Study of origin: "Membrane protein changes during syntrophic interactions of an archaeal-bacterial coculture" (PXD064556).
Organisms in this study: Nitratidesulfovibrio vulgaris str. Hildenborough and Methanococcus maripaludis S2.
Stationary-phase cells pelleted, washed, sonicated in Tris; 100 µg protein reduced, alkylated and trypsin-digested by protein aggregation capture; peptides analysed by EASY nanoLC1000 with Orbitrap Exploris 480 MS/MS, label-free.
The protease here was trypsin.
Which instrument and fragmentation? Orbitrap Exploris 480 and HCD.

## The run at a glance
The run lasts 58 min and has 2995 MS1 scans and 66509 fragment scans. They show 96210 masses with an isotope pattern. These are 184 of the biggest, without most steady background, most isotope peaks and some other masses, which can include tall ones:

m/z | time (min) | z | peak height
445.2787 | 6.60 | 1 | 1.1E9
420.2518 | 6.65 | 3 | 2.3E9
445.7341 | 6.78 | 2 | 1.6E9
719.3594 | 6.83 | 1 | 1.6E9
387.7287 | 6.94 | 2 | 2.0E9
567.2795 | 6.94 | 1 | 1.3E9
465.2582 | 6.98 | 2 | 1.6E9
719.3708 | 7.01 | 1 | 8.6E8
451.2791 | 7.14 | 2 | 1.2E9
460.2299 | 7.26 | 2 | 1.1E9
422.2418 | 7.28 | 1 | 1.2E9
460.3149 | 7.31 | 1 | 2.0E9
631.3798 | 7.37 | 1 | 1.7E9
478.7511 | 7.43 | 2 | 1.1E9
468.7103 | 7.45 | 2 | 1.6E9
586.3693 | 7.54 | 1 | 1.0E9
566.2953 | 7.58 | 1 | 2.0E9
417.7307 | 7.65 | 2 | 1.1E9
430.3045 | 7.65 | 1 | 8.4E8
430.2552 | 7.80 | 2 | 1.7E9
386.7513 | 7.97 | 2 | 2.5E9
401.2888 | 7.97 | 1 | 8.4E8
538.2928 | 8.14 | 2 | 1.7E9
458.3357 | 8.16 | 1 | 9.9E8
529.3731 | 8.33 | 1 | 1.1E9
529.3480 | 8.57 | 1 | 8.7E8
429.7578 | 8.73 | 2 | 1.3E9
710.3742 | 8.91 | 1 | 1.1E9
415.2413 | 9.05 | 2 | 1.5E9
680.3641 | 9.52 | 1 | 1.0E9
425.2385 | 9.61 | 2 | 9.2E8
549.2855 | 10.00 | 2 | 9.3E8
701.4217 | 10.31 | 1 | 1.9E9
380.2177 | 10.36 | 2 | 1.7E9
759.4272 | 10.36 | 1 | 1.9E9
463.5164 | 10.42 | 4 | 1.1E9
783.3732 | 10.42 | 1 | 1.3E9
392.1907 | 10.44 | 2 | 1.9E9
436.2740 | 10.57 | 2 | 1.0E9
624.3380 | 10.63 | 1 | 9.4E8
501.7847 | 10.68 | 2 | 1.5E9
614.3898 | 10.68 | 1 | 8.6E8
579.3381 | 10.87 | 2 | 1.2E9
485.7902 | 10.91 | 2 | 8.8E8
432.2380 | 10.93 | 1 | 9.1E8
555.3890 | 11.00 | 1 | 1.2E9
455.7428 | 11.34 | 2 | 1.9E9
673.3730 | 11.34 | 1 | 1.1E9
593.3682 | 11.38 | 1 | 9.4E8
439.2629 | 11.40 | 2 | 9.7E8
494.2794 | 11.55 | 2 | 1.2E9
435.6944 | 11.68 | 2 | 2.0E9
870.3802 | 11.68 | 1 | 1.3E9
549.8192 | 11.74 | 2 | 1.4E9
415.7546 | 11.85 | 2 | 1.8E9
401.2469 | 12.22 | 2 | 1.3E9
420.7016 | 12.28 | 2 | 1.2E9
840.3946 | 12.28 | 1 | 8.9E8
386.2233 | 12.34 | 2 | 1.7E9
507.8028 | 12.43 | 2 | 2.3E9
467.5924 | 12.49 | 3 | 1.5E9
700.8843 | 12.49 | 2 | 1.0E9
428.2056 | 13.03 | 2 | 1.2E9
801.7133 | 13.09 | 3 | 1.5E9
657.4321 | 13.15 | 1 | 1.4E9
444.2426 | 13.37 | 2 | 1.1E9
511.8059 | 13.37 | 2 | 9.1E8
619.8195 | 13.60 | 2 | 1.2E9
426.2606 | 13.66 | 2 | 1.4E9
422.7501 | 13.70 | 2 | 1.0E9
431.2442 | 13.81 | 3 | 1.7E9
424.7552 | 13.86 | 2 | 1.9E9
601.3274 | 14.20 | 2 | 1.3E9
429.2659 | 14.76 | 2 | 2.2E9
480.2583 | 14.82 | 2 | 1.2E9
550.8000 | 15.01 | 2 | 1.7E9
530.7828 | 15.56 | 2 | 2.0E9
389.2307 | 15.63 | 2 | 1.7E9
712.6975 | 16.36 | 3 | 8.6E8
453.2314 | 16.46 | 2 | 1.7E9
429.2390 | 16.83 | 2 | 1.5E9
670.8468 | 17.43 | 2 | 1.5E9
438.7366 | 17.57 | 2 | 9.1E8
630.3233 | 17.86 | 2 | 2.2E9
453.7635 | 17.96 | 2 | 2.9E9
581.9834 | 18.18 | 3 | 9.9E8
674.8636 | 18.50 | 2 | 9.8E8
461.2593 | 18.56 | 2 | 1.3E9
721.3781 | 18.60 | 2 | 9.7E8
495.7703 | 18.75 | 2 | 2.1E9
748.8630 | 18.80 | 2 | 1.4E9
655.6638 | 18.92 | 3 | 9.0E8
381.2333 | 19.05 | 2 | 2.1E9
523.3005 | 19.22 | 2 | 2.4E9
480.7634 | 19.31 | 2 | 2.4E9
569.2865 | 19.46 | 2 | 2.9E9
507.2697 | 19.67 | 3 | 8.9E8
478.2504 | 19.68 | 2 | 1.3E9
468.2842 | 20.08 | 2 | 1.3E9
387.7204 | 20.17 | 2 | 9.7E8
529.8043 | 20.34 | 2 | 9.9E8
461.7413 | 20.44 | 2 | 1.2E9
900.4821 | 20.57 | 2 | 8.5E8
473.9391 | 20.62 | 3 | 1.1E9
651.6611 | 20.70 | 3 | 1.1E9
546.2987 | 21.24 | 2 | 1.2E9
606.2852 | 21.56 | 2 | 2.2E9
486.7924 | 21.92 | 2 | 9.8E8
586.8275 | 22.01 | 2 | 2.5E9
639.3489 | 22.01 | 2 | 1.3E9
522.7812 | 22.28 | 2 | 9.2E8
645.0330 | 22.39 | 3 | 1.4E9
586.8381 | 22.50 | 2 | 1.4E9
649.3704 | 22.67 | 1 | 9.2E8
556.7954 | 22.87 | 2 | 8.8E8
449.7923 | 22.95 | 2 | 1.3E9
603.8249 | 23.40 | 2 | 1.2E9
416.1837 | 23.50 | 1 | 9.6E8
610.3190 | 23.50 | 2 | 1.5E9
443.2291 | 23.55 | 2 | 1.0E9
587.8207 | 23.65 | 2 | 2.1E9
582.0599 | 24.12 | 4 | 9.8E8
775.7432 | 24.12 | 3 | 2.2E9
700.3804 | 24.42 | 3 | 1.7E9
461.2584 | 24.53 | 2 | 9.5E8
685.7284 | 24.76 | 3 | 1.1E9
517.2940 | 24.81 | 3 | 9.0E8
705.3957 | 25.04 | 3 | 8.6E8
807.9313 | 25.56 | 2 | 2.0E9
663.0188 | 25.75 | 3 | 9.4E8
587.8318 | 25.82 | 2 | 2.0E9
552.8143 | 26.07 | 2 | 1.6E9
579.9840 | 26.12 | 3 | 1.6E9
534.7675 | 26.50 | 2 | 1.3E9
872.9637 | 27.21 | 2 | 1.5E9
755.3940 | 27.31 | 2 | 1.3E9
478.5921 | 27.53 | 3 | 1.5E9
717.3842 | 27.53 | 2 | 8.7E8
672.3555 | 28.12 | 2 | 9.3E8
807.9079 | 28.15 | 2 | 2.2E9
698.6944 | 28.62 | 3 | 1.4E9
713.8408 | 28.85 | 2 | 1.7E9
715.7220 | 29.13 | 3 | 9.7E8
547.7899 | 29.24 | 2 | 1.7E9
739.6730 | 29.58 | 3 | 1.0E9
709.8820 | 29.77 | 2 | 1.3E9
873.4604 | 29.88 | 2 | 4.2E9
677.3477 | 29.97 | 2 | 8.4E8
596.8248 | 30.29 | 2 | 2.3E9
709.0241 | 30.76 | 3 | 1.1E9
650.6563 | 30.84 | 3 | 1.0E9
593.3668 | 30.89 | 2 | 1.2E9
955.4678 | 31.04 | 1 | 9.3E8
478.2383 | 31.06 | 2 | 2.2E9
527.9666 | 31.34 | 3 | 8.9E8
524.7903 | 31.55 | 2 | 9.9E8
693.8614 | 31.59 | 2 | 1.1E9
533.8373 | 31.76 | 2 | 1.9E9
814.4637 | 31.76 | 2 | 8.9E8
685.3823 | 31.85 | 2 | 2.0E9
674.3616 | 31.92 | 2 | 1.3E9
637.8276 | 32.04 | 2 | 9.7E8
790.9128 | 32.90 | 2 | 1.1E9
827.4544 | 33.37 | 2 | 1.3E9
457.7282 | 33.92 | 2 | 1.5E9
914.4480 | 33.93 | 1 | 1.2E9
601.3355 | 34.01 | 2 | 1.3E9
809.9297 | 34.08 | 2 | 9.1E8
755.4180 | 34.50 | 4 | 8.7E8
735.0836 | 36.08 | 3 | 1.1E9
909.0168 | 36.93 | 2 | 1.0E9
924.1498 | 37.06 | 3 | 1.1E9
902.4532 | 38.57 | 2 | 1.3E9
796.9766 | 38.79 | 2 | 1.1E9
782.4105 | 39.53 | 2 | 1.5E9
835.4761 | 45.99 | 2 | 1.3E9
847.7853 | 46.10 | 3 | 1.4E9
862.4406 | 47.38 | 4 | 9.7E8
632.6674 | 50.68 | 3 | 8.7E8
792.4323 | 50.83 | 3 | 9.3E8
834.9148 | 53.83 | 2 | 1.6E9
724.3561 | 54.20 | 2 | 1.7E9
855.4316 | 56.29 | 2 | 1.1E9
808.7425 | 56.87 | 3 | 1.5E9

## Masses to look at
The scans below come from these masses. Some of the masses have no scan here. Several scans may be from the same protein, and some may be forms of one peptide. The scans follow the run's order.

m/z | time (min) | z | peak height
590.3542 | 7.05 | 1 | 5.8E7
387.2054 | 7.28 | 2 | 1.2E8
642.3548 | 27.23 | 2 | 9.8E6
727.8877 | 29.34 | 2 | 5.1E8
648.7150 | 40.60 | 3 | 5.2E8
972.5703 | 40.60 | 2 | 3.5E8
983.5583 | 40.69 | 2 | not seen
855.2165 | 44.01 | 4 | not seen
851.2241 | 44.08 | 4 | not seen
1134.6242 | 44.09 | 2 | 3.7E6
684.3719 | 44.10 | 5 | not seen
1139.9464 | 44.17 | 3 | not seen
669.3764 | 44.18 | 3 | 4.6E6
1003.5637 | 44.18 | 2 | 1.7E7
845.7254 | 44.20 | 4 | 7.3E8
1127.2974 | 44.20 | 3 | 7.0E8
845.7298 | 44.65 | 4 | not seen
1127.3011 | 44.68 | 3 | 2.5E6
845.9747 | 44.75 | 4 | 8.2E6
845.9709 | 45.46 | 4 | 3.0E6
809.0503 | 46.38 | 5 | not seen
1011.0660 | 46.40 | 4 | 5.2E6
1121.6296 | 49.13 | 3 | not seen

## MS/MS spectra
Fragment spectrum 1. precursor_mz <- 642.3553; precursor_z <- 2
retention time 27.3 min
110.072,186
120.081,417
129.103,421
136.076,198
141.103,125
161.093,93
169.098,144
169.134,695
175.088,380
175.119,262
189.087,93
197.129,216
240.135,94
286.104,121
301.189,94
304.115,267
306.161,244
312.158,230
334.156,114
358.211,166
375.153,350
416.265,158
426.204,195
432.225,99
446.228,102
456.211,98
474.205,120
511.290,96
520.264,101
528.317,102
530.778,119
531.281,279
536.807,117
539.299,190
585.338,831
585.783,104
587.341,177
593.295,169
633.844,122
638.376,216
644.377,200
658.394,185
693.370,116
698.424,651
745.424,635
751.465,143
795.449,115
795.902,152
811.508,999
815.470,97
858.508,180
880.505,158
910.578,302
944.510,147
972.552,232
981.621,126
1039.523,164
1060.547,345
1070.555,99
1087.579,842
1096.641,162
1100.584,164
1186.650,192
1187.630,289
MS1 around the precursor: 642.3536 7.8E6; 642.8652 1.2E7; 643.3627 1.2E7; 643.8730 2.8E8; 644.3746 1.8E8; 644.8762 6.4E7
Candidates, best first:
  PVDNLTIDQLR (0.99)
Peaks accounted for: 175.119 y1, 416.265 y3, 644.377 y5, 745.424 y6, 858.508 y7, 972.552 y8, 1087.579 y9, 1186.650 y10, 197.129 b2, 312.158 b3, 426.204 b4, 1070.555 y9-NH3, 169.134 a2, 633.844 precursor-NH3²⁺

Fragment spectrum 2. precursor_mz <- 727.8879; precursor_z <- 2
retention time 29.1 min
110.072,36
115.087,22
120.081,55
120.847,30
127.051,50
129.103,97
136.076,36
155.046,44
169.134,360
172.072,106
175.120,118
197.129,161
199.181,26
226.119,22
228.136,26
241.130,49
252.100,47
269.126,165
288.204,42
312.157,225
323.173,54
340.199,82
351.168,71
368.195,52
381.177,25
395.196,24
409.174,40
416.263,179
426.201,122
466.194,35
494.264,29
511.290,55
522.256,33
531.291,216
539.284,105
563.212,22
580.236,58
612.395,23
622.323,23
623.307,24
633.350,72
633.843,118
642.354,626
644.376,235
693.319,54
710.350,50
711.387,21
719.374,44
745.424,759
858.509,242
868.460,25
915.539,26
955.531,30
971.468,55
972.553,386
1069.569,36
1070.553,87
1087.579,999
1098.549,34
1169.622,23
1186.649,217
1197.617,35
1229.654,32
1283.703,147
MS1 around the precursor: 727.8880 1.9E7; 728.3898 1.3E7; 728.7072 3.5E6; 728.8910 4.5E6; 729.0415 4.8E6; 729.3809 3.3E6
Relative to scan 1, this peptide measures about 171.07 Da heavier. Shared peaks include scan 1's y1, y3, y5, y6, y7, y8, y9 and y10. Moved by the same mass: that scan's b2 to 368.195 (b4 here).
Candidates, best first:
  GNPVDNLTIDQLR (0.99)
Peaks accounted for: 175.120 y1, 288.204 y2, 416.263 y3, 531.291 y4, 644.376 y5, 745.424 y6, 858.509 y7, 972.553 y8, 1087.579 y9, 1186.649 y10, 1283.703 y11, 642.354 y11²⁺, 172.072 b2, 269.126 b3, 368.195 b4, 710.350 b7, 955.531 y8-NH3, 1069.569 y9-H2O, 1070.553 y9-NH3, 1169.622 y10-NH3, 633.350 y11-H2O²⁺, 633.843 y11-NH3²⁺, 155.046 b2-NH3, 252.100 b3-NH3, 351.168 b4-NH3, 466.194 b5-NH3, 580.236 b6-NH3, 693.319 b7-NH3, 241.130 a3, 340.199 a4, 719.374 precursor-NH3²⁺, 169.134 PV-CO internal, 197.129 PV internal, 228.136 NL internal, 312.157 PVD internal, 426.201 NPVD internal, 539.284 PVDNL internal

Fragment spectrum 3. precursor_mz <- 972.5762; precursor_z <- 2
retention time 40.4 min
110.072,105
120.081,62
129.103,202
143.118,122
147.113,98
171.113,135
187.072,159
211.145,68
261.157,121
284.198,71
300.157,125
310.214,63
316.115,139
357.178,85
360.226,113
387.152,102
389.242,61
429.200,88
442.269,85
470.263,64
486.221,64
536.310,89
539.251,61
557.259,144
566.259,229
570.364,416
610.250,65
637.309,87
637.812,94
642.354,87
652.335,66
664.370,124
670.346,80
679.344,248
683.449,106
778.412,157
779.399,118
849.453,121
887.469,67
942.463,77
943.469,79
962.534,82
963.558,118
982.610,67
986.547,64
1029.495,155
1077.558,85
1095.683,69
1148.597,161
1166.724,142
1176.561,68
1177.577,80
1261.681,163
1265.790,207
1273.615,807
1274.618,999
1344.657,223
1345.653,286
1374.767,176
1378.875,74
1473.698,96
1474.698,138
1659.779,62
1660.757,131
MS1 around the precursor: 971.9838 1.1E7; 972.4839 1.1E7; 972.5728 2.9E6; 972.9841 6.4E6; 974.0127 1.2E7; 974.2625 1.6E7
Candidates, best first:
  EAVEHIVALDAILPIVNK (0.85)
Peaks accounted for: 147.113 y1, 261.157 y2, 360.226 y3, 570.364 y5, 683.449 y6, 1095.683 y10, 1166.724 y11, 1265.790 y12, 1378.875 y13, 300.157 b3, 429.200 b4, 566.259 b5, 679.344 b6, 778.412 b7, 849.453 b8, 962.534 b9, 1077.558 b10, 1148.597 b11, 1261.681 b12, 1374.767 b13, 129.103 y1-H2O, 963.558 precursor-H2O²⁺, 310.214 PIV internal, 110.072 imm. H
Further peaks fit a co-eluting peptide: GLIGEEAPFSYDQFLEK, 2+, precursor 971.98. Ions: 171.113 b2, 284.198 b3, 389.242 y3, 470.263 b5, 536.310 y4, 664.370 y5, 670.346 b7, 779.399 y6, 942.463 y7, 1029.495 y8, 1176.561 y9, 1273.615 y10, 1344.657 y11, 1473.698 y12

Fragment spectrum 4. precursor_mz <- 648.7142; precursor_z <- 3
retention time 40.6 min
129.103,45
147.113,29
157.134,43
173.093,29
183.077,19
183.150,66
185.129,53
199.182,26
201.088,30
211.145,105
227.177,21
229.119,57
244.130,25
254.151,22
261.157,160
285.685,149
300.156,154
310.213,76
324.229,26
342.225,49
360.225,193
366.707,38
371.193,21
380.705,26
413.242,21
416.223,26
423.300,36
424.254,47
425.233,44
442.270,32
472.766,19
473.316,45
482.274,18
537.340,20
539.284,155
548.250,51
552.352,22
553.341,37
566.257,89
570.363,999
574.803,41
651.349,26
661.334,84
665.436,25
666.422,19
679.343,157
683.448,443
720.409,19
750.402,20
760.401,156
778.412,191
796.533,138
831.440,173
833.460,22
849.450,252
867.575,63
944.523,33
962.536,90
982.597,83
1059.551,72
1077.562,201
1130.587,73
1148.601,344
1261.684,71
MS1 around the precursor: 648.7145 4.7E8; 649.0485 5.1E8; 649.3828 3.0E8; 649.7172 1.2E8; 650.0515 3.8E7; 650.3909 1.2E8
The same neutral mass as scan 3, in a different charge state and at about the same time. The peaks in common include scan 3's b10, b11, b12, y1, y2, y3, y5 and y6.
Candidates, best first:
  EAVEHIVALDAILPIVNK (0.99)
Peaks accounted for: 147.113 y1, 261.157 y2, 360.225 y3, 570.363 y5, 285.685 y5²⁺, 683.448 y6, 342.225 y6²⁺, 796.533 y7, 867.575 y8, 982.597 y9, 201.088 b2, 300.156 b3, 566.257 b5, 679.343 b6, 778.412 b7, 849.450 b8, 425.233 b8²⁺, 962.536 b9, 1077.562 b10, 539.284 b10²⁺, 1148.601 b11, 574.803 b11²⁺, 1261.684 b12, 129.103 y1-H2O, 244.130 y2-NH3, 553.341 y5-NH3, 666.422 y6-NH3, 183.077 b2-H2O, 548.250 b5-H2O, 661.334 b6-H2O, 760.401 b7-H2O, 380.705 b7-H2O²⁺, 831.440 b8-H2O, 416.223 b8-H2O²⁺, 944.523 b9-H2O, 472.766 b9-H2O²⁺, 1059.551 b10-H2O, 1130.587 b11-H2O, 173.093 a2, 651.349 a6, 157.134 AL-CO internal, 183.150 LP-CO internal, 185.129 AL internal, 199.182 IL-CO internal, 211.145 LP internal, 227.177 IL internal, 229.119 VE internal, 310.213 PIV internal, 324.229 ILP internal, 371.193 ALDA internal, 413.242 LDAI internal, 423.300 LPIV internal, 424.254 PIVN internal

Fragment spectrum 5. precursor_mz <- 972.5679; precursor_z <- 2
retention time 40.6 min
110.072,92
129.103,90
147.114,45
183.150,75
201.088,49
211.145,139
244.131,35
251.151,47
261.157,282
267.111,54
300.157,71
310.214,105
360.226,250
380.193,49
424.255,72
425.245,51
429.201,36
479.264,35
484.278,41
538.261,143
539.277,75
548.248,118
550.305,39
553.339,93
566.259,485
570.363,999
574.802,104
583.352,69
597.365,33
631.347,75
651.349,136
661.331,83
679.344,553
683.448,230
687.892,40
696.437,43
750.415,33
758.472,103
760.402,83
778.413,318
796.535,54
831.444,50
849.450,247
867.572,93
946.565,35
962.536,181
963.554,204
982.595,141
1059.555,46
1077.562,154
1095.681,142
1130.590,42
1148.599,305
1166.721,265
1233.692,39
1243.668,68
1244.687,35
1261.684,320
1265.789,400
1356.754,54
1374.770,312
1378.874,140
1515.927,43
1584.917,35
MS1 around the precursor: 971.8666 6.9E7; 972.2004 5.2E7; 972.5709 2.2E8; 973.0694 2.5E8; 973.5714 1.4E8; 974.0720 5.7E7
Same neutral mass as scan 4, at another charge and at about the same time. Shared peaks include scan 4's y1, y2, y3, y5, y6, y7, y8 and y9.
Candidates, best first:
  EAVEHIVALDAILPIVNK (0.99)
Peaks accounted for: 147.114 y1, 261.157 y2, 360.226 y3, 570.363 y5, 683.448 y6, 796.535 y7, 867.572 y8, 982.595 y9, 1095.681 y10, 1166.721 y11, 1265.789 y12, 1378.874 y13, 1515.927 y14, 758.472 y14²⁺, 201.088 b2, 300.157 b3, 429.201 b4, 566.259 b5, 679.344 b6, 778.413 b7, 849.450 b8, 962.536 b9, 1077.562 b10, 1148.599 b11, 574.802 b11²⁺, 1261.684 b12, 631.347 b12²⁺, 1374.770 b13, 687.892 b13²⁺, 1584.917 b15, 129.103 y1-H2O, 244.131 y2-NH3, 553.339 y5-NH3, 548.248 b5-H2O, 661.331 b6-H2O, 760.402 b7-H2O, 831.444 b8-H2O, 1059.555 b10-H2O, 1130.590 b11-H2O, 1243.668 b12-H2O, 1356.754 b13-H2O, 538.261 a5, 651.349 a6, 750.415 a7, 1233.692 a12, 963.554 precursor-H2O²⁺, 183.150 LP-CO internal, 211.145 LP internal, 251.151 HI internal, 267.111 EH internal, 310.214 PIV internal, 380.193 EHI internal, 424.255 PIVN internal, 479.264 VEHI internal, 110.072 imm. H

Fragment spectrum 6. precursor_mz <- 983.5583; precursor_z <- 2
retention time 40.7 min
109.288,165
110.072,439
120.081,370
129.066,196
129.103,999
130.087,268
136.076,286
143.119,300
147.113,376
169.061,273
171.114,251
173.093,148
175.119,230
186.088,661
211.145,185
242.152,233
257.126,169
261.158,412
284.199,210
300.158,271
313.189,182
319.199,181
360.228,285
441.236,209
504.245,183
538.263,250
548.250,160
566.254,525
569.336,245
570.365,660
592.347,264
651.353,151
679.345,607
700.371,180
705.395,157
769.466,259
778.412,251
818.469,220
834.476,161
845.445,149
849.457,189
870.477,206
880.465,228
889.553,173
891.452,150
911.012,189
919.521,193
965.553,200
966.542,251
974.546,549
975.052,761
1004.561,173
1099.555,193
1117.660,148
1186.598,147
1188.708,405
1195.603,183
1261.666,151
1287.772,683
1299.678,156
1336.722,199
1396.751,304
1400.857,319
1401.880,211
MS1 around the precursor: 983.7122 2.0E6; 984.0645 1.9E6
Against scan 3, this peptide measures about 21.96 Da heavier. Recurring here: that scan's b5, b6, b7, b8, y1, y2, y3 and y5. Moved by the same mass: that scan's b13 to 1396.751, y10 to 1117.660, y11 to 1188.708, y12 to 1287.772, y13 to 1400.857.
Candidates, best first:
  EAVEHIVALDAILPIVNK and a sodium ion in place of a proton (+21.982 Da), position not fixed by the fragments (0.90)
Peaks accounted for: 147.113 y1, 261.158 y2, 360.228 y3, 570.365 y5, 1117.660 y10, 1188.708 y11, 1287.772 y12, 1400.857 y13, 769.466 y14²⁺, 300.158 b3, 566.254 b5, 679.345 b6, 778.412 b7, 849.457 b8, 1099.555 b10, 1396.751 b13, 129.103 y1-H2O, 130.087 y1-NH3, 548.250 b5-H2O, 173.093 a2, 538.263 a5, 651.353 a6, 974.546 precursor-H2O²⁺, 975.052 precursor-NH3²⁺, 143.119 AV-CO internal, 171.114 AV internal, 211.145 LP internal, 284.199 IVA internal, 110.072 imm. H

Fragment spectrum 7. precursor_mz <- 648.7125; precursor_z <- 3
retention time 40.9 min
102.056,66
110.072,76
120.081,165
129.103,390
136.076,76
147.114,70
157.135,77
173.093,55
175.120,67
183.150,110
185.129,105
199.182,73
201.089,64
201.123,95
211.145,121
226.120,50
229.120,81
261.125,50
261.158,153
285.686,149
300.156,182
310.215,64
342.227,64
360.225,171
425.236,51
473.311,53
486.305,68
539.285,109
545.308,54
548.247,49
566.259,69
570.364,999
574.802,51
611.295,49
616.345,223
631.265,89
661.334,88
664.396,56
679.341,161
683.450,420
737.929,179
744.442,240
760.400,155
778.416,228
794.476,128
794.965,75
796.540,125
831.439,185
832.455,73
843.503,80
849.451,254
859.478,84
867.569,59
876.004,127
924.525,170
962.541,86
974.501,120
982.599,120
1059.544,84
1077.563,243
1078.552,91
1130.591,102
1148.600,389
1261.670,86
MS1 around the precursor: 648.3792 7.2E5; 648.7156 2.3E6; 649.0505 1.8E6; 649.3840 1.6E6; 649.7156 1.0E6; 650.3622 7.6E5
The same precursor as scan 4 and at about the same time. Recurring here: scan 4's y3, y5, y5²⁺, y6, y6²⁺, y7, y8 and y9.
Candidates, best first:
  EAVEHIVALDAILPIVNK (0.99)
Peaks accounted for: 147.114 y1, 261.158 y2, 360.225 y3, 473.311 y4, 570.364 y5, 285.686 y5²⁺, 683.450 y6, 342.227 y6²⁺, 796.540 y7, 867.569 y8, 982.599 y9, 201.089 b2, 300.156 b3, 566.259 b5, 679.341 b6, 778.416 b7, 849.451 b8, 425.236 b8²⁺, 962.541 b9, 1077.563 b10, 539.285 b10²⁺, 1148.600 b11, 574.802 b11²⁺, 1261.670 b12, 129.103 y1-H2O, 548.247 b5-H2O, 661.334 b6-H2O, 760.400 b7-H2O, 831.439 b8-H2O, 1059.544 b10-H2O, 1130.591 b11-H2O, 102.056 a1, 173.093 a2, 157.135 AL-CO internal, 183.150 LP-CO internal, 185.129 AL internal, 201.123 VE-CO internal, 211.145 LP internal, 229.120 VE internal, 310.215 PIV internal, 110.072 imm. H

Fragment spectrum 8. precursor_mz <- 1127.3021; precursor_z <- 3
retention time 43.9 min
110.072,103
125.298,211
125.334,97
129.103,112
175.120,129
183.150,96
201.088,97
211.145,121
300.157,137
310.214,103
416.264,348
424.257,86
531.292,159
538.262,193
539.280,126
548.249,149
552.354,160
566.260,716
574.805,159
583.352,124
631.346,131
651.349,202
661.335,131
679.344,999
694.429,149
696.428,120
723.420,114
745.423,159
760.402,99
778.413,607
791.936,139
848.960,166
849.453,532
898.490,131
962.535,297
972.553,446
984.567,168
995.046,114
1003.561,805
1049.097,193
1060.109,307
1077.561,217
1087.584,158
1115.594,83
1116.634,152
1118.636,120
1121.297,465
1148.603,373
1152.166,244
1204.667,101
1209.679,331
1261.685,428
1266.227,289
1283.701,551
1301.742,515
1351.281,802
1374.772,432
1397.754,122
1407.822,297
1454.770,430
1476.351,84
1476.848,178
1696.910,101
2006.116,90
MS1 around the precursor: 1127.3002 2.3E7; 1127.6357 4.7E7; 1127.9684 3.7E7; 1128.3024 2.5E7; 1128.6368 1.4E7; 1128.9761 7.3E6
Relative to scan 3, the neutral mass is about 1435.75 Da heavier. Recurring here: scan 3's b6, b7, b8, b9, b10, b11, b12 and b13. Moved by the same mass: that scan's y2 to 1696.910 (y15 here), y5 to 2006.116 (y18 here).
Candidates, best first:
  EAVEHIVALDAILPIVNKGNPVDNLTIDQLR (0.99)
Peaks accounted for: 175.120 y1, 416.264 y3, 531.292 y4, 745.423 y6, 972.553 y8, 1087.584 y9, 1283.701 y11, 1397.754 y12, 1454.770 y13, 791.936 y14²⁺, 1696.910 y15, 848.960 y15²⁺, 898.490 y16²⁺, 2006.116 y18, 1003.561 y18²⁺, 1060.109 y19²⁺, 1152.166 y21²⁺, 1209.679 y22²⁺, 1266.227 y23²⁺, 1301.742 y24²⁺, 1351.281 y25²⁺, 1407.822 y26²⁺, 1476.351 y27²⁺, 201.088 b2, 300.157 b3, 566.260 b5, 679.344 b6, 778.413 b7, 849.453 b8, 962.535 b9, 1077.561 b10, 539.280 b10²⁺, 1148.603 b11, 574.805 b11²⁺, 1261.685 b12, 631.346 b12²⁺, 1374.772 b13, 1049.097 b20²⁺, 1204.667 b23²⁺, 995.046 y18-NH3²⁺, 548.249 b5-H2O, 661.335 b6-H2O, 760.402 b7-H2O, 538.262 a5, 651.349 a6, 1121.297 precursor-H2O³⁺, 183.150 LP-CO internal, 211.145 LP internal, 310.214 PIV internal, 424.257 PIVN internal, 552.354 PIVNK internal, 110.072 imm. H, 1476.848 y27²⁺ M+1

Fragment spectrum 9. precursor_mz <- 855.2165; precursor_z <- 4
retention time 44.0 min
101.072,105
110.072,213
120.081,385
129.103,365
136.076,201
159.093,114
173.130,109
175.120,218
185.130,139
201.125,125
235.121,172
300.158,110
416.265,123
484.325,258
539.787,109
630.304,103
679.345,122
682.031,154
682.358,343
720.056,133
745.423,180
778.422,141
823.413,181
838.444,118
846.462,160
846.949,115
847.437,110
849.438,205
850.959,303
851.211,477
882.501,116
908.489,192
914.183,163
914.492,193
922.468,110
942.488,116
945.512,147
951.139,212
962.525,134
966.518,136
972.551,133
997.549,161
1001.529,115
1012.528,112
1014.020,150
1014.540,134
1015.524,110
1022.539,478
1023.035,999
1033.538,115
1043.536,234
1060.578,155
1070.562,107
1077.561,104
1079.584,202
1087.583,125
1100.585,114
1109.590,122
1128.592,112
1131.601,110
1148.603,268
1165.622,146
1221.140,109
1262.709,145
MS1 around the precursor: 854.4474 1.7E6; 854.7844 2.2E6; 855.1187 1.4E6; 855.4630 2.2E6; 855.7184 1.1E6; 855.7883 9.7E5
Candidates, best first:
  EAVEHIVALDAILPIVNKGNPVDNLTIDQLR and a potassium ion in place of a proton (+37.956 Da), position not fixed by the fragments (0.40)
Peaks accounted for: 175.120 y1, 416.265 y3, 745.423 y6, 972.551 y8, 1022.539 y18²⁺, 682.031 y18³⁺, 300.158 b3, 679.345 b6, 778.422 b7, 962.525 b9, 1077.561 b10, 1148.603 b11, 1001.529 b28³⁺, 1014.020 y18-NH3²⁺, 1070.562 y19-NH3²⁺, 850.959 precursor-NH3⁴⁺, 101.072 imm. Q, 110.072 imm. H, 851.211 precursor-NH3⁴⁺ M+1, 1023.035 y18²⁺ M+1

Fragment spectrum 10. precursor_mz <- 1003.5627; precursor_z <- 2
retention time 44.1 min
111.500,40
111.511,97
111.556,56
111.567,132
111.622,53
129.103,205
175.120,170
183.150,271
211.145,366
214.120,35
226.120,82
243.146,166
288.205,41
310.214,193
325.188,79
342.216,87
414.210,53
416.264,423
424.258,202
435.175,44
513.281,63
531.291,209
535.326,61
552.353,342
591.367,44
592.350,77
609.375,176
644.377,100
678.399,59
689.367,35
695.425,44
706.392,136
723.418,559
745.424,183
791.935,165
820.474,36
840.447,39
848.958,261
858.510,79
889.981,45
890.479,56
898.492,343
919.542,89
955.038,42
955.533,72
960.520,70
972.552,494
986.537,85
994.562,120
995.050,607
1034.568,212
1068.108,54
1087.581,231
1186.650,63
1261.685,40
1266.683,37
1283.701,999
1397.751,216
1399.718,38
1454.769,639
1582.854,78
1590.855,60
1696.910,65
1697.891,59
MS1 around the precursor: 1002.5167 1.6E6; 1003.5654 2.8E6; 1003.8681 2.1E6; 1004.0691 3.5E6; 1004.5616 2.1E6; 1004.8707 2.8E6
Against scan 2, this peptide measures about 551.35 Da heavier. The peaks in common include scan 2's y4, y5, y6, y7, y8, y9, y10 and y11. Moved by the same mass: that scan's b2 to 723.418 (b7 here), b3 to 820.474 (b8 here), b4 to 919.542 (b9 here), b7 to 1261.685 (b12 here).
Candidates, best first:
  PIVNKGNPVDNLTIDQLR (0.99)
Peaks accounted for: 175.120 y1, 288.205 y2, 416.264 y3, 531.291 y4, 644.377 y5, 745.424 y6, 858.510 y7, 972.552 y8, 1087.581 y9, 1186.650 y10, 1283.701 y11, 1397.751 y12, 1454.769 y13, 1582.854 y14, 791.935 y14²⁺, 1696.910 y15, 848.958 y15²⁺, 898.492 y16²⁺, 955.038 y17²⁺, 211.145 b2, 310.214 b3, 424.258 b4, 552.353 b5, 609.375 b6, 723.418 b7, 820.474 b8, 919.542 b9, 1034.568 b10, 1261.685 b12, 1590.855 b15, 513.281 y4-H2O, 955.533 y8-NH3, 1266.683 y11-NH3, 840.447 y15-NH3²⁺, 889.981 y16-NH3²⁺, 535.326 b5-NH3, 591.367 b6-H2O, 592.350 b6-NH3, 706.392 b7-NH3, 183.150 a2, 695.425 a7, 994.562 precursor-H2O²⁺, 995.050 precursor-NH3²⁺, 214.120 VN internal, 243.146 NK internal, 342.216 VNK internal, 414.210 NKGN internal, 890.479 y16-NH3²⁺ M+1

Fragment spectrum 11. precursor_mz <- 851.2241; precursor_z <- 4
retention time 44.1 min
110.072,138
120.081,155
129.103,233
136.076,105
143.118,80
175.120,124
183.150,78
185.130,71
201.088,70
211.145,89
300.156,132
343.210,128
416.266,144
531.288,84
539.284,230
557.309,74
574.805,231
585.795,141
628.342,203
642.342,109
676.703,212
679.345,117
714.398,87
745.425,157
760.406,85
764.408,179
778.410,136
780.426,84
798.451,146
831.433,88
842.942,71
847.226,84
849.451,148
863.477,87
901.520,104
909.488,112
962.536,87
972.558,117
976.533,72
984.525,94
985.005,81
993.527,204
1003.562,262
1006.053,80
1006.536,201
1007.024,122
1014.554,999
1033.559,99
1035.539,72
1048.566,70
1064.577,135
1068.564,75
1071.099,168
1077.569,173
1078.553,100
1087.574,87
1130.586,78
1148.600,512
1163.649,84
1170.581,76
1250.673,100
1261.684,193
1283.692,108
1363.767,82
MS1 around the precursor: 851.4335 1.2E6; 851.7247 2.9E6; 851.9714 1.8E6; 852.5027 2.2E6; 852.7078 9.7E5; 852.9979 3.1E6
Candidates, best first: unknown

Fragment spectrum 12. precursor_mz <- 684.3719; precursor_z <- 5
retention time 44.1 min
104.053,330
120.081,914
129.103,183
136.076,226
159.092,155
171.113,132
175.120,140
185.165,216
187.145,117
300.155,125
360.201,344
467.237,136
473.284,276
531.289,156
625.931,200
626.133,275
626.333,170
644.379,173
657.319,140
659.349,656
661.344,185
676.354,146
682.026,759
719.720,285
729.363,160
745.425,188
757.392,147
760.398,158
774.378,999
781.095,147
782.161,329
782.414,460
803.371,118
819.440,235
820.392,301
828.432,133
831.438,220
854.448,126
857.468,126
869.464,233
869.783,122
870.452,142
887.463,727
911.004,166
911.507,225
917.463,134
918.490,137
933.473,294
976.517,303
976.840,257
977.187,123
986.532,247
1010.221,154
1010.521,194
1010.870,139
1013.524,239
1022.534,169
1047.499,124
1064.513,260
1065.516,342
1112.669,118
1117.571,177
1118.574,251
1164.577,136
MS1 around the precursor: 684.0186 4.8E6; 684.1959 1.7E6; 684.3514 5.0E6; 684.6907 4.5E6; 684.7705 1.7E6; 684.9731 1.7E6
Candidates, best first:
  EAVEHIVALDAILPIVNKGNPVDNLTIDQLR + a calcium ion in place of two protons (+37.947 Da) (site open) (0.40)
Peaks accounted for: 175.120 y1, 531.289 y4, 644.379 y5, 745.425 y6, 917.463 y16²⁺, 1022.534 y18²⁺, 682.026 y18³⁺, 719.720 y19³⁺, 781.095 y21³⁺, 819.440 y22³⁺, 300.155 b3, 1013.524 y18-H2O²⁺, 760.398 b7-H2O, 831.438 b8-H2O

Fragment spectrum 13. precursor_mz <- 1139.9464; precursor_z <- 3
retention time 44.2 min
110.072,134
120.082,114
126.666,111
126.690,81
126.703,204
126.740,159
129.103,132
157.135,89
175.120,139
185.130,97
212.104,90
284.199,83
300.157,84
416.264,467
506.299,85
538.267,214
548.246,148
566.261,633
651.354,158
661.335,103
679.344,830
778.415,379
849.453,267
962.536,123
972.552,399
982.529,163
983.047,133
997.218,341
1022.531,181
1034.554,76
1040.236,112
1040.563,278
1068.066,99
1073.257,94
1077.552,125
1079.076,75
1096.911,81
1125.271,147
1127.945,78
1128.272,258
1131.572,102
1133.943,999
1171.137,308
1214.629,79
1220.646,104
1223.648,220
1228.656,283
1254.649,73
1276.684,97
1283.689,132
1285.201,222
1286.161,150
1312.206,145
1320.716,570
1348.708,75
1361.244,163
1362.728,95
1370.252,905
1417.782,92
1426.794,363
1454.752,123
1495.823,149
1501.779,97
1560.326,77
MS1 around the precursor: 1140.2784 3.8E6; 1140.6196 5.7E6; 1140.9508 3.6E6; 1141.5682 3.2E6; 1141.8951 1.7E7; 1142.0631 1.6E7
Candidates, best first: none found

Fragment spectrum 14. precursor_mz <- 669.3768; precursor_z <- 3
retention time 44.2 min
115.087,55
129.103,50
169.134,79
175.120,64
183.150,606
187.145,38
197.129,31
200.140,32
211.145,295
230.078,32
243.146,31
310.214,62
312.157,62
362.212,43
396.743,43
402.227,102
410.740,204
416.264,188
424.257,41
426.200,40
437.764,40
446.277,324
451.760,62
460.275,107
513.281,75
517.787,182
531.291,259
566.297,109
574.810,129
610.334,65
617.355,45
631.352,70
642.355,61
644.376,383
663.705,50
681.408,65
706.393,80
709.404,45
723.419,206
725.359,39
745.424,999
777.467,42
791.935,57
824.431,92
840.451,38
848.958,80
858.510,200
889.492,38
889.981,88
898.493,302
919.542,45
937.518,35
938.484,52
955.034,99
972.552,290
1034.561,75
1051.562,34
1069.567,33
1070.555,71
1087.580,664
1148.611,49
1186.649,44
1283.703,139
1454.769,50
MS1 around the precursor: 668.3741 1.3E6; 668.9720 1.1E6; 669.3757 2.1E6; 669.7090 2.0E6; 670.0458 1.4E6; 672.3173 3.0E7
The same neutral mass as scan 10, at another charge and at about the same time. Recurring here: scan 10's y9, y10, y11, y13, y14²⁺, y15²⁺, y16²⁺ and y17²⁺.
Candidates, best first:
  PIVNKGNPVDNLTIDQLR (0.99)
Peaks accounted for: 175.120 y1, 416.264 y3, 531.291 y4, 644.376 y5, 745.424 y6, 858.510 y7, 972.552 y8, 1087.580 y9, 1186.649 y10, 1283.703 y11, 642.355 y11²⁺, 1454.769 y13, 791.935 y14²⁺, 848.958 y15²⁺, 898.493 y16²⁺, 955.034 y17²⁺, 211.145 b2, 310.214 b3, 424.257 b4, 723.419 b7, 362.212 b7²⁺, 410.740 b8²⁺, 919.542 b9, 460.275 b9²⁺, 1034.561 b10, 517.787 b10²⁺, 1148.611 b11, 574.810 b11²⁺, 631.352 b12²⁺, 513.281 y4-H2O, 1069.567 y9-H2O, 1070.555 y9-NH3, 840.451 y15-NH3²⁺, 889.492 y16-H2O²⁺, 889.981 y16-NH3²⁺, 706.393 b7-NH3, 402.227 b8-NH3²⁺, 451.760 b9-NH3²⁺, 566.297 b11-NH3²⁺, 183.150 a2, 663.705 precursor-NH3³⁺, 169.134 PV-CO internal, 197.129 PV internal, 230.078 DN internal, 243.146 NK internal, 312.157 PVD internal, 426.200 NPVD internal

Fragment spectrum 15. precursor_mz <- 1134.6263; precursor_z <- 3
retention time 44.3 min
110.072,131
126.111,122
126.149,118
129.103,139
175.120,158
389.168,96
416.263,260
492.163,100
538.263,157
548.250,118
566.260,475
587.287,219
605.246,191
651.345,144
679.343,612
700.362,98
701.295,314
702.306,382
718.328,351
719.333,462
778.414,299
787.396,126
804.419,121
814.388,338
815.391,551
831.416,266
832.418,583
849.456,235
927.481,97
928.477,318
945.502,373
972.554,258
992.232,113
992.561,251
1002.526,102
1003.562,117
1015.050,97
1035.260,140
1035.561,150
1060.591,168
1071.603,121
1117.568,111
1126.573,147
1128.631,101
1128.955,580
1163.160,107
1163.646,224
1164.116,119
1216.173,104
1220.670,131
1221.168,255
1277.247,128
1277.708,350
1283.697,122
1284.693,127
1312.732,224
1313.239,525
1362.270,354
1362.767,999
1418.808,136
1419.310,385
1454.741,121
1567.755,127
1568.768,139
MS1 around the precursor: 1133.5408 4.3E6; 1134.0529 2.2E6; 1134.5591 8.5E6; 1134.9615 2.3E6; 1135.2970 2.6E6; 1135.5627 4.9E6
Candidates, best first:
  EAVEHIVALDAILPIVNKGNPVDNLTIDQLR and a sodium ion in place of a proton (+21.982 Da), position not fixed by the fragments (0.40)
Peaks accounted for: 175.120 y1, 416.263 y3, 972.554 y8, 1283.697 y11, 1003.562 y18²⁺, 1220.670 y22²⁺, 1312.732 y24²⁺, 1362.270 y25²⁺, 1418.808 y26²⁺, 566.260 b5, 679.343 b6, 778.414 b7, 849.456 b8, 548.250 b5-H2O, 538.263 a5, 1128.631 precursor-H2O³⁺, 1128.955 precursor-NH3³⁺, 110.072 imm. H, 1221.168 y22²⁺ M+1, 1284.693 y11 M+1, 1313.239 y24²⁺ M+1, 1362.767 y25²⁺ M+1, 1419.310 y26²⁺ M+1

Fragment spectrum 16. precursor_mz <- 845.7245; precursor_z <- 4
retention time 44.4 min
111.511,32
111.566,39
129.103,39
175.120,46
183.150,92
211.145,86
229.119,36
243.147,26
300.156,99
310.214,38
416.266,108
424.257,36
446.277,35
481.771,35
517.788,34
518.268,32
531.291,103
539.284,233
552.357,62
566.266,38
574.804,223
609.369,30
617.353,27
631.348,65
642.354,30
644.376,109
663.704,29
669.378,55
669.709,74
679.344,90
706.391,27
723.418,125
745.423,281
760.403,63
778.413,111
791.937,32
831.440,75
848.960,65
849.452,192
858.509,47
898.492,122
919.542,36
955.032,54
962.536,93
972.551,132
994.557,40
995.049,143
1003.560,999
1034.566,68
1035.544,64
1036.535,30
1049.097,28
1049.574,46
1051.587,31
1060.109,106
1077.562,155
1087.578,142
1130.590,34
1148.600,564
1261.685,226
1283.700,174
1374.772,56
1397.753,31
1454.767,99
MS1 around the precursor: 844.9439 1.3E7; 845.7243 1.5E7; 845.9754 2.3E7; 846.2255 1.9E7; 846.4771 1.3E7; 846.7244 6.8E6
Same neutral mass as scan 8, in a different charge state and at about the same time. Recurring here: scan 8's y11, y12, y13, y14²⁺, y15²⁺, y16²⁺, y18²⁺ and y19²⁺.
Candidates, best first:
  EAVEHIVALDAILPIVNKGNPVDNLTIDQLR (0.99)
Peaks accounted for: 175.120 y1, 416.266 y3, 531.291 y4, 644.376 y5, 745.423 y6, 858.509 y7, 972.551 y8, 1087.578 y9, 1283.700 y11, 642.354 y11²⁺, 1397.753 y12, 1454.767 y13, 791.937 y14²⁺, 848.960 y15²⁺, 898.492 y16²⁺, 955.032 y17²⁺, 1003.560 y18²⁺, 669.378 y18³⁺, 1060.109 y19²⁺, 300.156 b3, 566.266 b5, 679.344 b6, 778.413 b7, 849.452 b8, 962.536 b9, 481.771 b9²⁺, 1077.562 b10, 539.284 b10²⁺, 1148.600 b11, 574.804 b11²⁺, 1261.685 b12, 631.348 b12²⁺, 1374.772 b13, 1049.097 b20²⁺, 994.557 y18-H2O²⁺, 995.049 y18-NH3²⁺, 1051.587 y19-NH3²⁺, 760.403 b7-H2O, 831.440 b8-H2O, 1130.590 b11-H2O, 1049.574 a10, 183.150 LP-CO internal, 211.145 LP internal, 229.119 VE internal, 243.147 NK internal, 310.214 PIV internal, 424.257 PIVN internal, 552.357 PIVNK internal, 669.709 y18³⁺ M+1

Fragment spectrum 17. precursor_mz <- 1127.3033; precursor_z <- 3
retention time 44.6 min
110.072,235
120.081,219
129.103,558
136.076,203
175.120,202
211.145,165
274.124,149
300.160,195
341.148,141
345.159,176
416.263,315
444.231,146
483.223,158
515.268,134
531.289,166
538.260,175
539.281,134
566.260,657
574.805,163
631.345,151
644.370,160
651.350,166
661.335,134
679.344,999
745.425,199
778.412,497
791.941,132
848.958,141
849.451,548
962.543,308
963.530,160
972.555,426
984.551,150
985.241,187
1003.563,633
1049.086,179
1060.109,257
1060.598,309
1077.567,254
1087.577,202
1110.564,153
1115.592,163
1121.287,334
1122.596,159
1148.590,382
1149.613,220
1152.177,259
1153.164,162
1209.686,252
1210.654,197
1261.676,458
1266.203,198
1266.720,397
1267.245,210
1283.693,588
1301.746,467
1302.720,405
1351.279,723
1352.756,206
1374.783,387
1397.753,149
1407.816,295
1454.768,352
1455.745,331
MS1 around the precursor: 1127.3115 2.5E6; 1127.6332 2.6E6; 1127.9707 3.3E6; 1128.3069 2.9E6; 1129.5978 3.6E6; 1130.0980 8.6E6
The same precursor as scan 8. The peaks in common include scan 8's y18²⁺, y19²⁺, y21²⁺, y22²⁺, y23²⁺, y24²⁺, y25²⁺ and y26²⁺.
Candidates, best first:
  EAVEHIVALDAILPIVNKGNPVDNLTIDQLR (0.98)
Peaks accounted for: 175.120 y1, 416.263 y3, 531.289 y4, 644.370 y5, 745.425 y6, 972.555 y8, 1087.577 y9, 1283.693 y11, 1397.753 y12, 1454.768 y13, 791.941 y14²⁺, 848.958 y15²⁺, 1003.563 y18²⁺, 1060.109 y19²⁺, 1152.177 y21²⁺, 1209.686 y22²⁺, 1266.203 y23²⁺, 1301.746 y24²⁺, 1351.279 y25²⁺, 1407.816 y26²⁺, 1060.598 y29³⁺, 300.160 b3, 566.260 b5, 679.344 b6, 778.412 b7, 849.451 b8, 962.543 b9, 1077.567 b10, 539.281 b10²⁺, 1148.590 b11, 574.805 b11²⁺, 1261.676 b12, 631.345 b12²⁺, 1374.783 b13, 1049.086 b20²⁺, 661.335 b6-H2O, 651.350 a6, 1121.287 precursor-H2O³⁺, 211.145 LP internal, 110.072 imm. H

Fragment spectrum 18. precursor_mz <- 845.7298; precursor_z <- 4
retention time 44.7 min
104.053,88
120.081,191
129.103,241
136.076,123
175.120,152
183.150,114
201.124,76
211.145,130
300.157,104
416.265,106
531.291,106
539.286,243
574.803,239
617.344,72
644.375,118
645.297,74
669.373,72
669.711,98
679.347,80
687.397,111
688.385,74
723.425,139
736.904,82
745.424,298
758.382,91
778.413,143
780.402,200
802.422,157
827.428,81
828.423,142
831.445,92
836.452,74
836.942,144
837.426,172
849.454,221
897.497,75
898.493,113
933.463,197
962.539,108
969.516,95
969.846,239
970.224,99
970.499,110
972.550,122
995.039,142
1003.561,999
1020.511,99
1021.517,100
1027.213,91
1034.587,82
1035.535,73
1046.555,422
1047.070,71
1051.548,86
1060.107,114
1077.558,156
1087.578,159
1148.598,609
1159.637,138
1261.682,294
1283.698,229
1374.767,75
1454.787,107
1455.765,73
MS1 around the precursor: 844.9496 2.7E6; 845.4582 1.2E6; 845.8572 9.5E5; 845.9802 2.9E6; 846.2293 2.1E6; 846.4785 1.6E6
Same neutral mass as scan 17, in a different charge state and at about the same time. The peaks in common include scan 17's y4, y5, y6, y8, y9, y11, y18²⁺ and y19²⁺.
Candidates, best first:
  EAVEHIVALDAILPIVNKGNPVDNLTIDQLR (0.98)
Peaks accounted for: 175.120 y1, 416.265 y3, 531.291 y4, 644.375 y5, 745.424 y6, 972.550 y8, 1087.578 y9, 1283.698 y11, 898.493 y16²⁺, 1003.561 y18²⁺, 669.373 y18³⁺, 1060.107 y19²⁺, 300.157 b3, 679.347 b6, 778.413 b7, 849.454 b8, 962.539 b9, 1077.558 b10, 539.286 b10²⁺, 1148.598 b11, 574.803 b11²⁺, 1261.682 b12, 1374.767 b13, 995.039 y18-NH3²⁺, 831.445 b8-H2O, 183.150 LP-CO internal, 211.145 LP internal, 669.711 y18³⁺ M+1

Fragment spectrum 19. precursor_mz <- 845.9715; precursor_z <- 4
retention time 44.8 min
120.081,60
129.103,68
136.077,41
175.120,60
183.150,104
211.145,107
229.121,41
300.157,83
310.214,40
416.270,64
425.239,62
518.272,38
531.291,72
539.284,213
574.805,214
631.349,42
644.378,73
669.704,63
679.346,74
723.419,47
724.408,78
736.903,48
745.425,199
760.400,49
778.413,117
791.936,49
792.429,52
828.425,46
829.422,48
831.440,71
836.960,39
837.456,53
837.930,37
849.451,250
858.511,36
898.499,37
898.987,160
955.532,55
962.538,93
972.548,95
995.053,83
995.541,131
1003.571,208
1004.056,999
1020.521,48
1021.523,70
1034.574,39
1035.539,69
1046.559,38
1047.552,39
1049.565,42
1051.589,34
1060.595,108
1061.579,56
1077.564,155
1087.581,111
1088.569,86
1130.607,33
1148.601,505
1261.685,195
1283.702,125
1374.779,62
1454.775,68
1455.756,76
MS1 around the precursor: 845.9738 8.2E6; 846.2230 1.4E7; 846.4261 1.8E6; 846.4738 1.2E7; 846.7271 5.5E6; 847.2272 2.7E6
Relative to scan 18, this peptide measures about 0.97 Da heavier. The peaks in common include scan 18's b13, y1, y4, y5, y6, y8, y9 and y11. Shifted by that mass, divided by the ion's charge: scan 18's y16²⁺ to 898.987, y18²⁺ to 1004.056, y18³⁺ to 669.704, y19²⁺ to 1060.595.
Candidates, best first:
  EAVEHIVALDAILPIVNKGN[Deamidated]PVDNLTIDQLR (0.60)
  EAVEHIVALDAILPIVN[Deamidated]KGNPVDNLTIDQLR (0.35)
Positional isomers that this scan does not fully resolve.
Peaks accounted for, assuming the first: 175.120 y1, 531.291 y4, 644.378 y5, 745.425 y6, 858.511 y7, 972.548 y8, 1087.581 y9, 1283.702 y11, 1455.756 y13, 792.429 y14²⁺, 898.987 y16²⁺, 955.532 y17²⁺, 1004.056 y18²⁺, 669.704 y18³⁺, 1060.595 y19²⁺, 300.157 b3, 679.346 b6, 778.413 b7, 849.451 b8, 962.538 b9, 1077.564 b10, 539.284 b10²⁺, 1148.601 b11, 574.805 b11²⁺, 1261.685 b12, 631.349 b12²⁺, 1374.779 b13, 995.053 y18-H2O²⁺, 995.541 y18-NH3²⁺, 1051.589 y19-H2O²⁺, 760.400 b7-H2O, 831.440 b8-H2O, 1049.565 a10, 183.150 LP-CO internal, 211.145 LP internal, 229.121 VE internal, 310.214 PIV internal

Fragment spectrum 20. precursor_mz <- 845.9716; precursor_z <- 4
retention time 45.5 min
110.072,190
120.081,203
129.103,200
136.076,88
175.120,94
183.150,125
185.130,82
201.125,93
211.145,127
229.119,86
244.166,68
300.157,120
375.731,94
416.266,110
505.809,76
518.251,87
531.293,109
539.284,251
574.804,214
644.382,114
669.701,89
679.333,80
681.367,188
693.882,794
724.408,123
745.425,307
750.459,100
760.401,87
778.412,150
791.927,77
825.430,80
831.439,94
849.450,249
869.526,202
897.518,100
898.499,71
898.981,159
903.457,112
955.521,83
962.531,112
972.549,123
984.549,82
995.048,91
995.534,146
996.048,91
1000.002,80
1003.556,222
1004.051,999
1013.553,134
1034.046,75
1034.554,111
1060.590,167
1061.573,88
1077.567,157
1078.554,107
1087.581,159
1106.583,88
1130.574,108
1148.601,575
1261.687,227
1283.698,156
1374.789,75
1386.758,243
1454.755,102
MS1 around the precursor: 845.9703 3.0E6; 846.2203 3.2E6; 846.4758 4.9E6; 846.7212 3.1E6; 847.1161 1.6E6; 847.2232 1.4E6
Compared with scan 18, this peptide measures about 0.97 Da heavier. The peaks in common include scan 18's y1, y3, y4, y5, y6, y8, y9 and y11. Shifted by that mass, divided by the ion's charge: scan 18's y16²⁺ to 898.981, y18²⁺ to 1004.051, y18³⁺ to 669.701, y19²⁺ to 1060.590.
Candidates, best first:
  EAVEHIVALDAILPIVN[Deamidated]KGNPVDNLTIDQLR (0.90)
  EAVEHIVALDAILPIVNKGN[Deamidated]PVDNLTIDQLR (0.05)
Positional isomers that this scan does not fully resolve.
Peaks accounted for, assuming the first: 175.120 y1, 416.266 y3, 531.293 y4, 644.382 y5, 745.425 y6, 972.549 y8, 1087.581 y9, 1283.698 y11, 1454.755 y13, 791.927 y14²⁺, 898.981 y16²⁺, 955.521 y17²⁺, 1004.051 y18²⁺, 669.701 y18³⁺, 1060.590 y19²⁺, 300.157 b3, 679.333 b6, 778.412 b7, 849.450 b8, 962.531 b9, 1077.567 b10, 539.284 b10²⁺, 1148.601 b11, 574.804 b11²⁺, 1261.687 b12, 1374.789 b13, 995.048 y18-H2O²⁺, 995.534 y18-NH3²⁺, 760.401 b7-H2O, 831.439 b8-H2O, 1130.574 b11-H2O, 183.150 LP-CO internal, 185.130 AL internal, 201.125 VE-CO internal, 211.145 LP internal, 229.119 VE internal, 110.072 imm. H

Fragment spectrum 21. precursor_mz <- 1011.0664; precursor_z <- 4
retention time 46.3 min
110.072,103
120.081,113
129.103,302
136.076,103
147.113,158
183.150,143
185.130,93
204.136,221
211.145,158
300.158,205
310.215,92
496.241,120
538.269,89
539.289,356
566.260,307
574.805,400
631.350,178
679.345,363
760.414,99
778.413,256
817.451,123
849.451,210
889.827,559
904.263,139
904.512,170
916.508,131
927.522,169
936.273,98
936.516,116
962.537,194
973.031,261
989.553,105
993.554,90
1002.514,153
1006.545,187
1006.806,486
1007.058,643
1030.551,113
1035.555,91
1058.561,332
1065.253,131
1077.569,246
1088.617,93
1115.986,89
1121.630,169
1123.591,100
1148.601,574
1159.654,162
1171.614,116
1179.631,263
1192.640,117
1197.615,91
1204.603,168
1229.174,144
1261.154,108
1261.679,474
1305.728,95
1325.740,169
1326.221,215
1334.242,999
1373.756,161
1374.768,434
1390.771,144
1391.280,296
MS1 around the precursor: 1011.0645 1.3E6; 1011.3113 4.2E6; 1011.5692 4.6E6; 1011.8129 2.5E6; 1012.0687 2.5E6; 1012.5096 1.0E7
Relative to scan 18, the neutral mass is about 661.35 Da heavier. The peaks in common include that scan's b8, b9, b10, b10²⁺, b11, b11²⁺, b12 and b13. Moved by the same mass, divided by the ion's charge: that scan's y4 to 1192.640 (y10 here), y5 to 1305.728 (y11 here), y16²⁺ to 1229.174 (y22²⁺ here), y18²⁺ to 1334.242 (y24²⁺ here), y18³⁺ to 889.827 (y24³⁺ here).
Candidates, best first:
  EAVEHIVALDAILPIVNKGNPVDNLTIDQLRAIYEGK (0.98)
Peaks accounted for: 147.113 y1, 204.136 y2, 496.241 y4, 1192.640 y10, 1305.728 y11, 817.451 y14²⁺, 973.031 y17²⁺, 1058.561 y19²⁺, 1179.631 y21²⁺, 1229.174 y22²⁺, 1334.242 y24²⁺, 889.827 y24³⁺, 1390.771 y25²⁺, 927.522 y25³⁺, 1088.617 y30³⁺, 1121.630 y31³⁺, 936.273 y34⁴⁺, 300.158 b3, 566.260 b5, 679.345 b6, 778.413 b7, 849.451 b8, 962.537 b9, 1077.569 b10, 539.289 b10²⁺, 1148.601 b11, 574.805 b11²⁺, 1261.679 b12, 631.350 b12²⁺, 1374.768 b13, 129.103 y1-H2O, 760.414 b7-H2O, 538.269 a5, 1006.806 precursor-NH3⁴⁺, 183.150 LP-CO internal, 185.130 AL internal, 211.145 LP internal, 310.215 PIV internal, 110.072 imm. H, 136.076 imm. Y, 936.516 y34⁴⁺ M+1, 1007.058 precursor-NH3⁴⁺ M+1, 1391.280 y25²⁺ M+1

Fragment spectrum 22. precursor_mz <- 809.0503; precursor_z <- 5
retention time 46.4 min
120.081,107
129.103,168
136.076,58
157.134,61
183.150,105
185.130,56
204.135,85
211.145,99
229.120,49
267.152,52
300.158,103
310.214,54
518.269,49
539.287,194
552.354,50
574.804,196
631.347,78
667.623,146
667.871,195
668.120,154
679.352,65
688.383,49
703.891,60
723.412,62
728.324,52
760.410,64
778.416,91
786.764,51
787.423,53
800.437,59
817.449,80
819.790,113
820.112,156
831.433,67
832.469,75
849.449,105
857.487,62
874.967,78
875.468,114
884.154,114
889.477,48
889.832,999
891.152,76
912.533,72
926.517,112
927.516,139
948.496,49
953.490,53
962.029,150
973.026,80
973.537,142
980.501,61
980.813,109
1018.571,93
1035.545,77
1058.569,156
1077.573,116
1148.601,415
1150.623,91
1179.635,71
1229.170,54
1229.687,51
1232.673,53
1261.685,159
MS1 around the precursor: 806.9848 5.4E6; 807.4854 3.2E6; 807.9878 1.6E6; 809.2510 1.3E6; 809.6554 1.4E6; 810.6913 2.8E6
Same neutral mass as scan 21, at another charge and at about the same time. The peaks in common include that scan's y2, y14²⁺, y17²⁺, y19²⁺, y21²⁺, y22²⁺, y24³⁺ and y25³⁺.
Candidates, best first:
  EAVEHIVALDAILPIVNKGNPVDNLTIDQLRAIYEGK (0.90)
Peaks accounted for: 204.135 y2, 703.891 y12²⁺, 817.449 y14²⁺, 874.967 y15²⁺, 973.026 y17²⁺, 1058.569 y19²⁺, 1179.635 y21²⁺, 786.764 y21³⁺, 1229.170 y22²⁺, 819.790 y22³⁺, 857.487 y23³⁺, 889.832 y24³⁺, 927.516 y25³⁺, 300.158 b3, 679.352 b6, 778.416 b7, 849.449 b8, 1077.573 b10, 539.287 b10²⁺, 1148.601 b11, 574.804 b11²⁺, 1261.685 b12, 631.347 b12²⁺, 129.103 y1-H2O, 760.410 b7-H2O, 831.433 b8-H2O, 157.134 AL-CO internal, 183.150 LP-CO internal, 185.130 AL internal, 211.145 LP internal, 229.120 VE internal, 310.214 PIV internal, 552.354 PIVNK internal, 136.076 imm. Y, 875.468 y15²⁺ M+1, 973.537 y17²⁺ M+1

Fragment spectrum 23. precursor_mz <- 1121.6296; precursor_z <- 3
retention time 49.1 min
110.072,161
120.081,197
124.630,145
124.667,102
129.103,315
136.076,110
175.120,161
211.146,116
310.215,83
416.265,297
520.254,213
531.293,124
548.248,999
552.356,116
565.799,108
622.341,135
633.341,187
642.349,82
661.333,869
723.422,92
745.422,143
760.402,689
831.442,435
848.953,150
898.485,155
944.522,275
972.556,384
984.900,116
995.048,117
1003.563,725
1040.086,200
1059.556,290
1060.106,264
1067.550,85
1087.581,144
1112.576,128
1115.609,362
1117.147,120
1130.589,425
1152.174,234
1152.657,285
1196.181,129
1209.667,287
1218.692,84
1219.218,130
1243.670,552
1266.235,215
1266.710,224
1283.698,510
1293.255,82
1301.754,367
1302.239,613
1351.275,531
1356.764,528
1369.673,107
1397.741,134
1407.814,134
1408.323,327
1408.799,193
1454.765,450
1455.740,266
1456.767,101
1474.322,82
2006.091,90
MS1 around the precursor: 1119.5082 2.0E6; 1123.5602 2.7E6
Candidates, best first: unidentified

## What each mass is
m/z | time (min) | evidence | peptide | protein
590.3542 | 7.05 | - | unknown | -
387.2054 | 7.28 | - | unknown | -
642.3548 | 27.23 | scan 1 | PVDNLTIDQLR | pstS
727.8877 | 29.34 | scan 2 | GNPVDNLTIDQLR | pstS
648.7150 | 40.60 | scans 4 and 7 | EAVEHIVALDAILPIVNK | pstS
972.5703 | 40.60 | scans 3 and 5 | EAVEHIVALDAILPIVNK | pstS
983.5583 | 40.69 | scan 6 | EAVEHIVALDAILPIVNK, carrying a sodium ion in place of a proton (+21.982 Da) at an undetermined site | pstS
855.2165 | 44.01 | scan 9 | EAVEHIVALDAILPIVNKGNPVDNLTIDQLR and a potassium ion in place of a proton (+37.956 Da), position not fixed by the fragments (only a guess) | pstS, if the peptide is right
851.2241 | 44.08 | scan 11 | unknown | -
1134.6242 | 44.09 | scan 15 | EAVEHIVALDAILPIVNKGNPVDNLTIDQLR with a sodium ion in place of a proton (+21.982 Da) (unlocalised) (only a guess) | pstS, if the peptide is right
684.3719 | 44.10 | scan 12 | EAVEHIVALDAILPIVNKGNPVDNLTIDQLR + a calcium ion in place of two protons (+37.947 Da) (site open) (only a guess) | pstS, if the peptide is right
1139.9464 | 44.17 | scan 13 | unknown | -
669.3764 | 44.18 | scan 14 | PIVNKGNPVDNLTIDQLR | pstS
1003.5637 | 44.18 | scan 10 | PIVNKGNPVDNLTIDQLR | pstS
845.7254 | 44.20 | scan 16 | EAVEHIVALDAILPIVNKGNPVDNLTIDQLR | pstS
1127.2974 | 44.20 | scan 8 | EAVEHIVALDAILPIVNKGNPVDNLTIDQLR | pstS
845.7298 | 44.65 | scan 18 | EAVEHIVALDAILPIVNKGNPVDNLTIDQLR | pstS
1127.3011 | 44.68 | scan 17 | EAVEHIVALDAILPIVNKGNPVDNLTIDQLR | pstS
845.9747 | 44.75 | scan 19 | EAVEHIVALDAILPIVNKGN[Deamidated]PVDNLTIDQLR (site uncertain) | pstS
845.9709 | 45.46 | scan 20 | EAVEHIVALDAILPIVN[Deamidated]KGNPVDNLTIDQLR (site uncertain) | pstS
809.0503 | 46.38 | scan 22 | EAVEHIVALDAILPIVNKGNPVDNLTIDQLRAIYEGK | pstS
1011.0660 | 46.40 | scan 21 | EAVEHIVALDAILPIVNKGNPVDNLTIDQLRAIYEGK | pstS
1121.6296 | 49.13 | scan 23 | unknown | -

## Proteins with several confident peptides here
- Scans 1, 2, 3, 4, 5, 6, 7, 8, 10, 14, 16, 17, 18, 19, 20, 21 and 22: 6 peptides of Phosphate-binding protein (pstS, Q728X5, Nitratidesulfovibrio vulgaris). These scans cover residues 96-132 of its 270 residues. Scans 9, 12 and 15 may belong here too.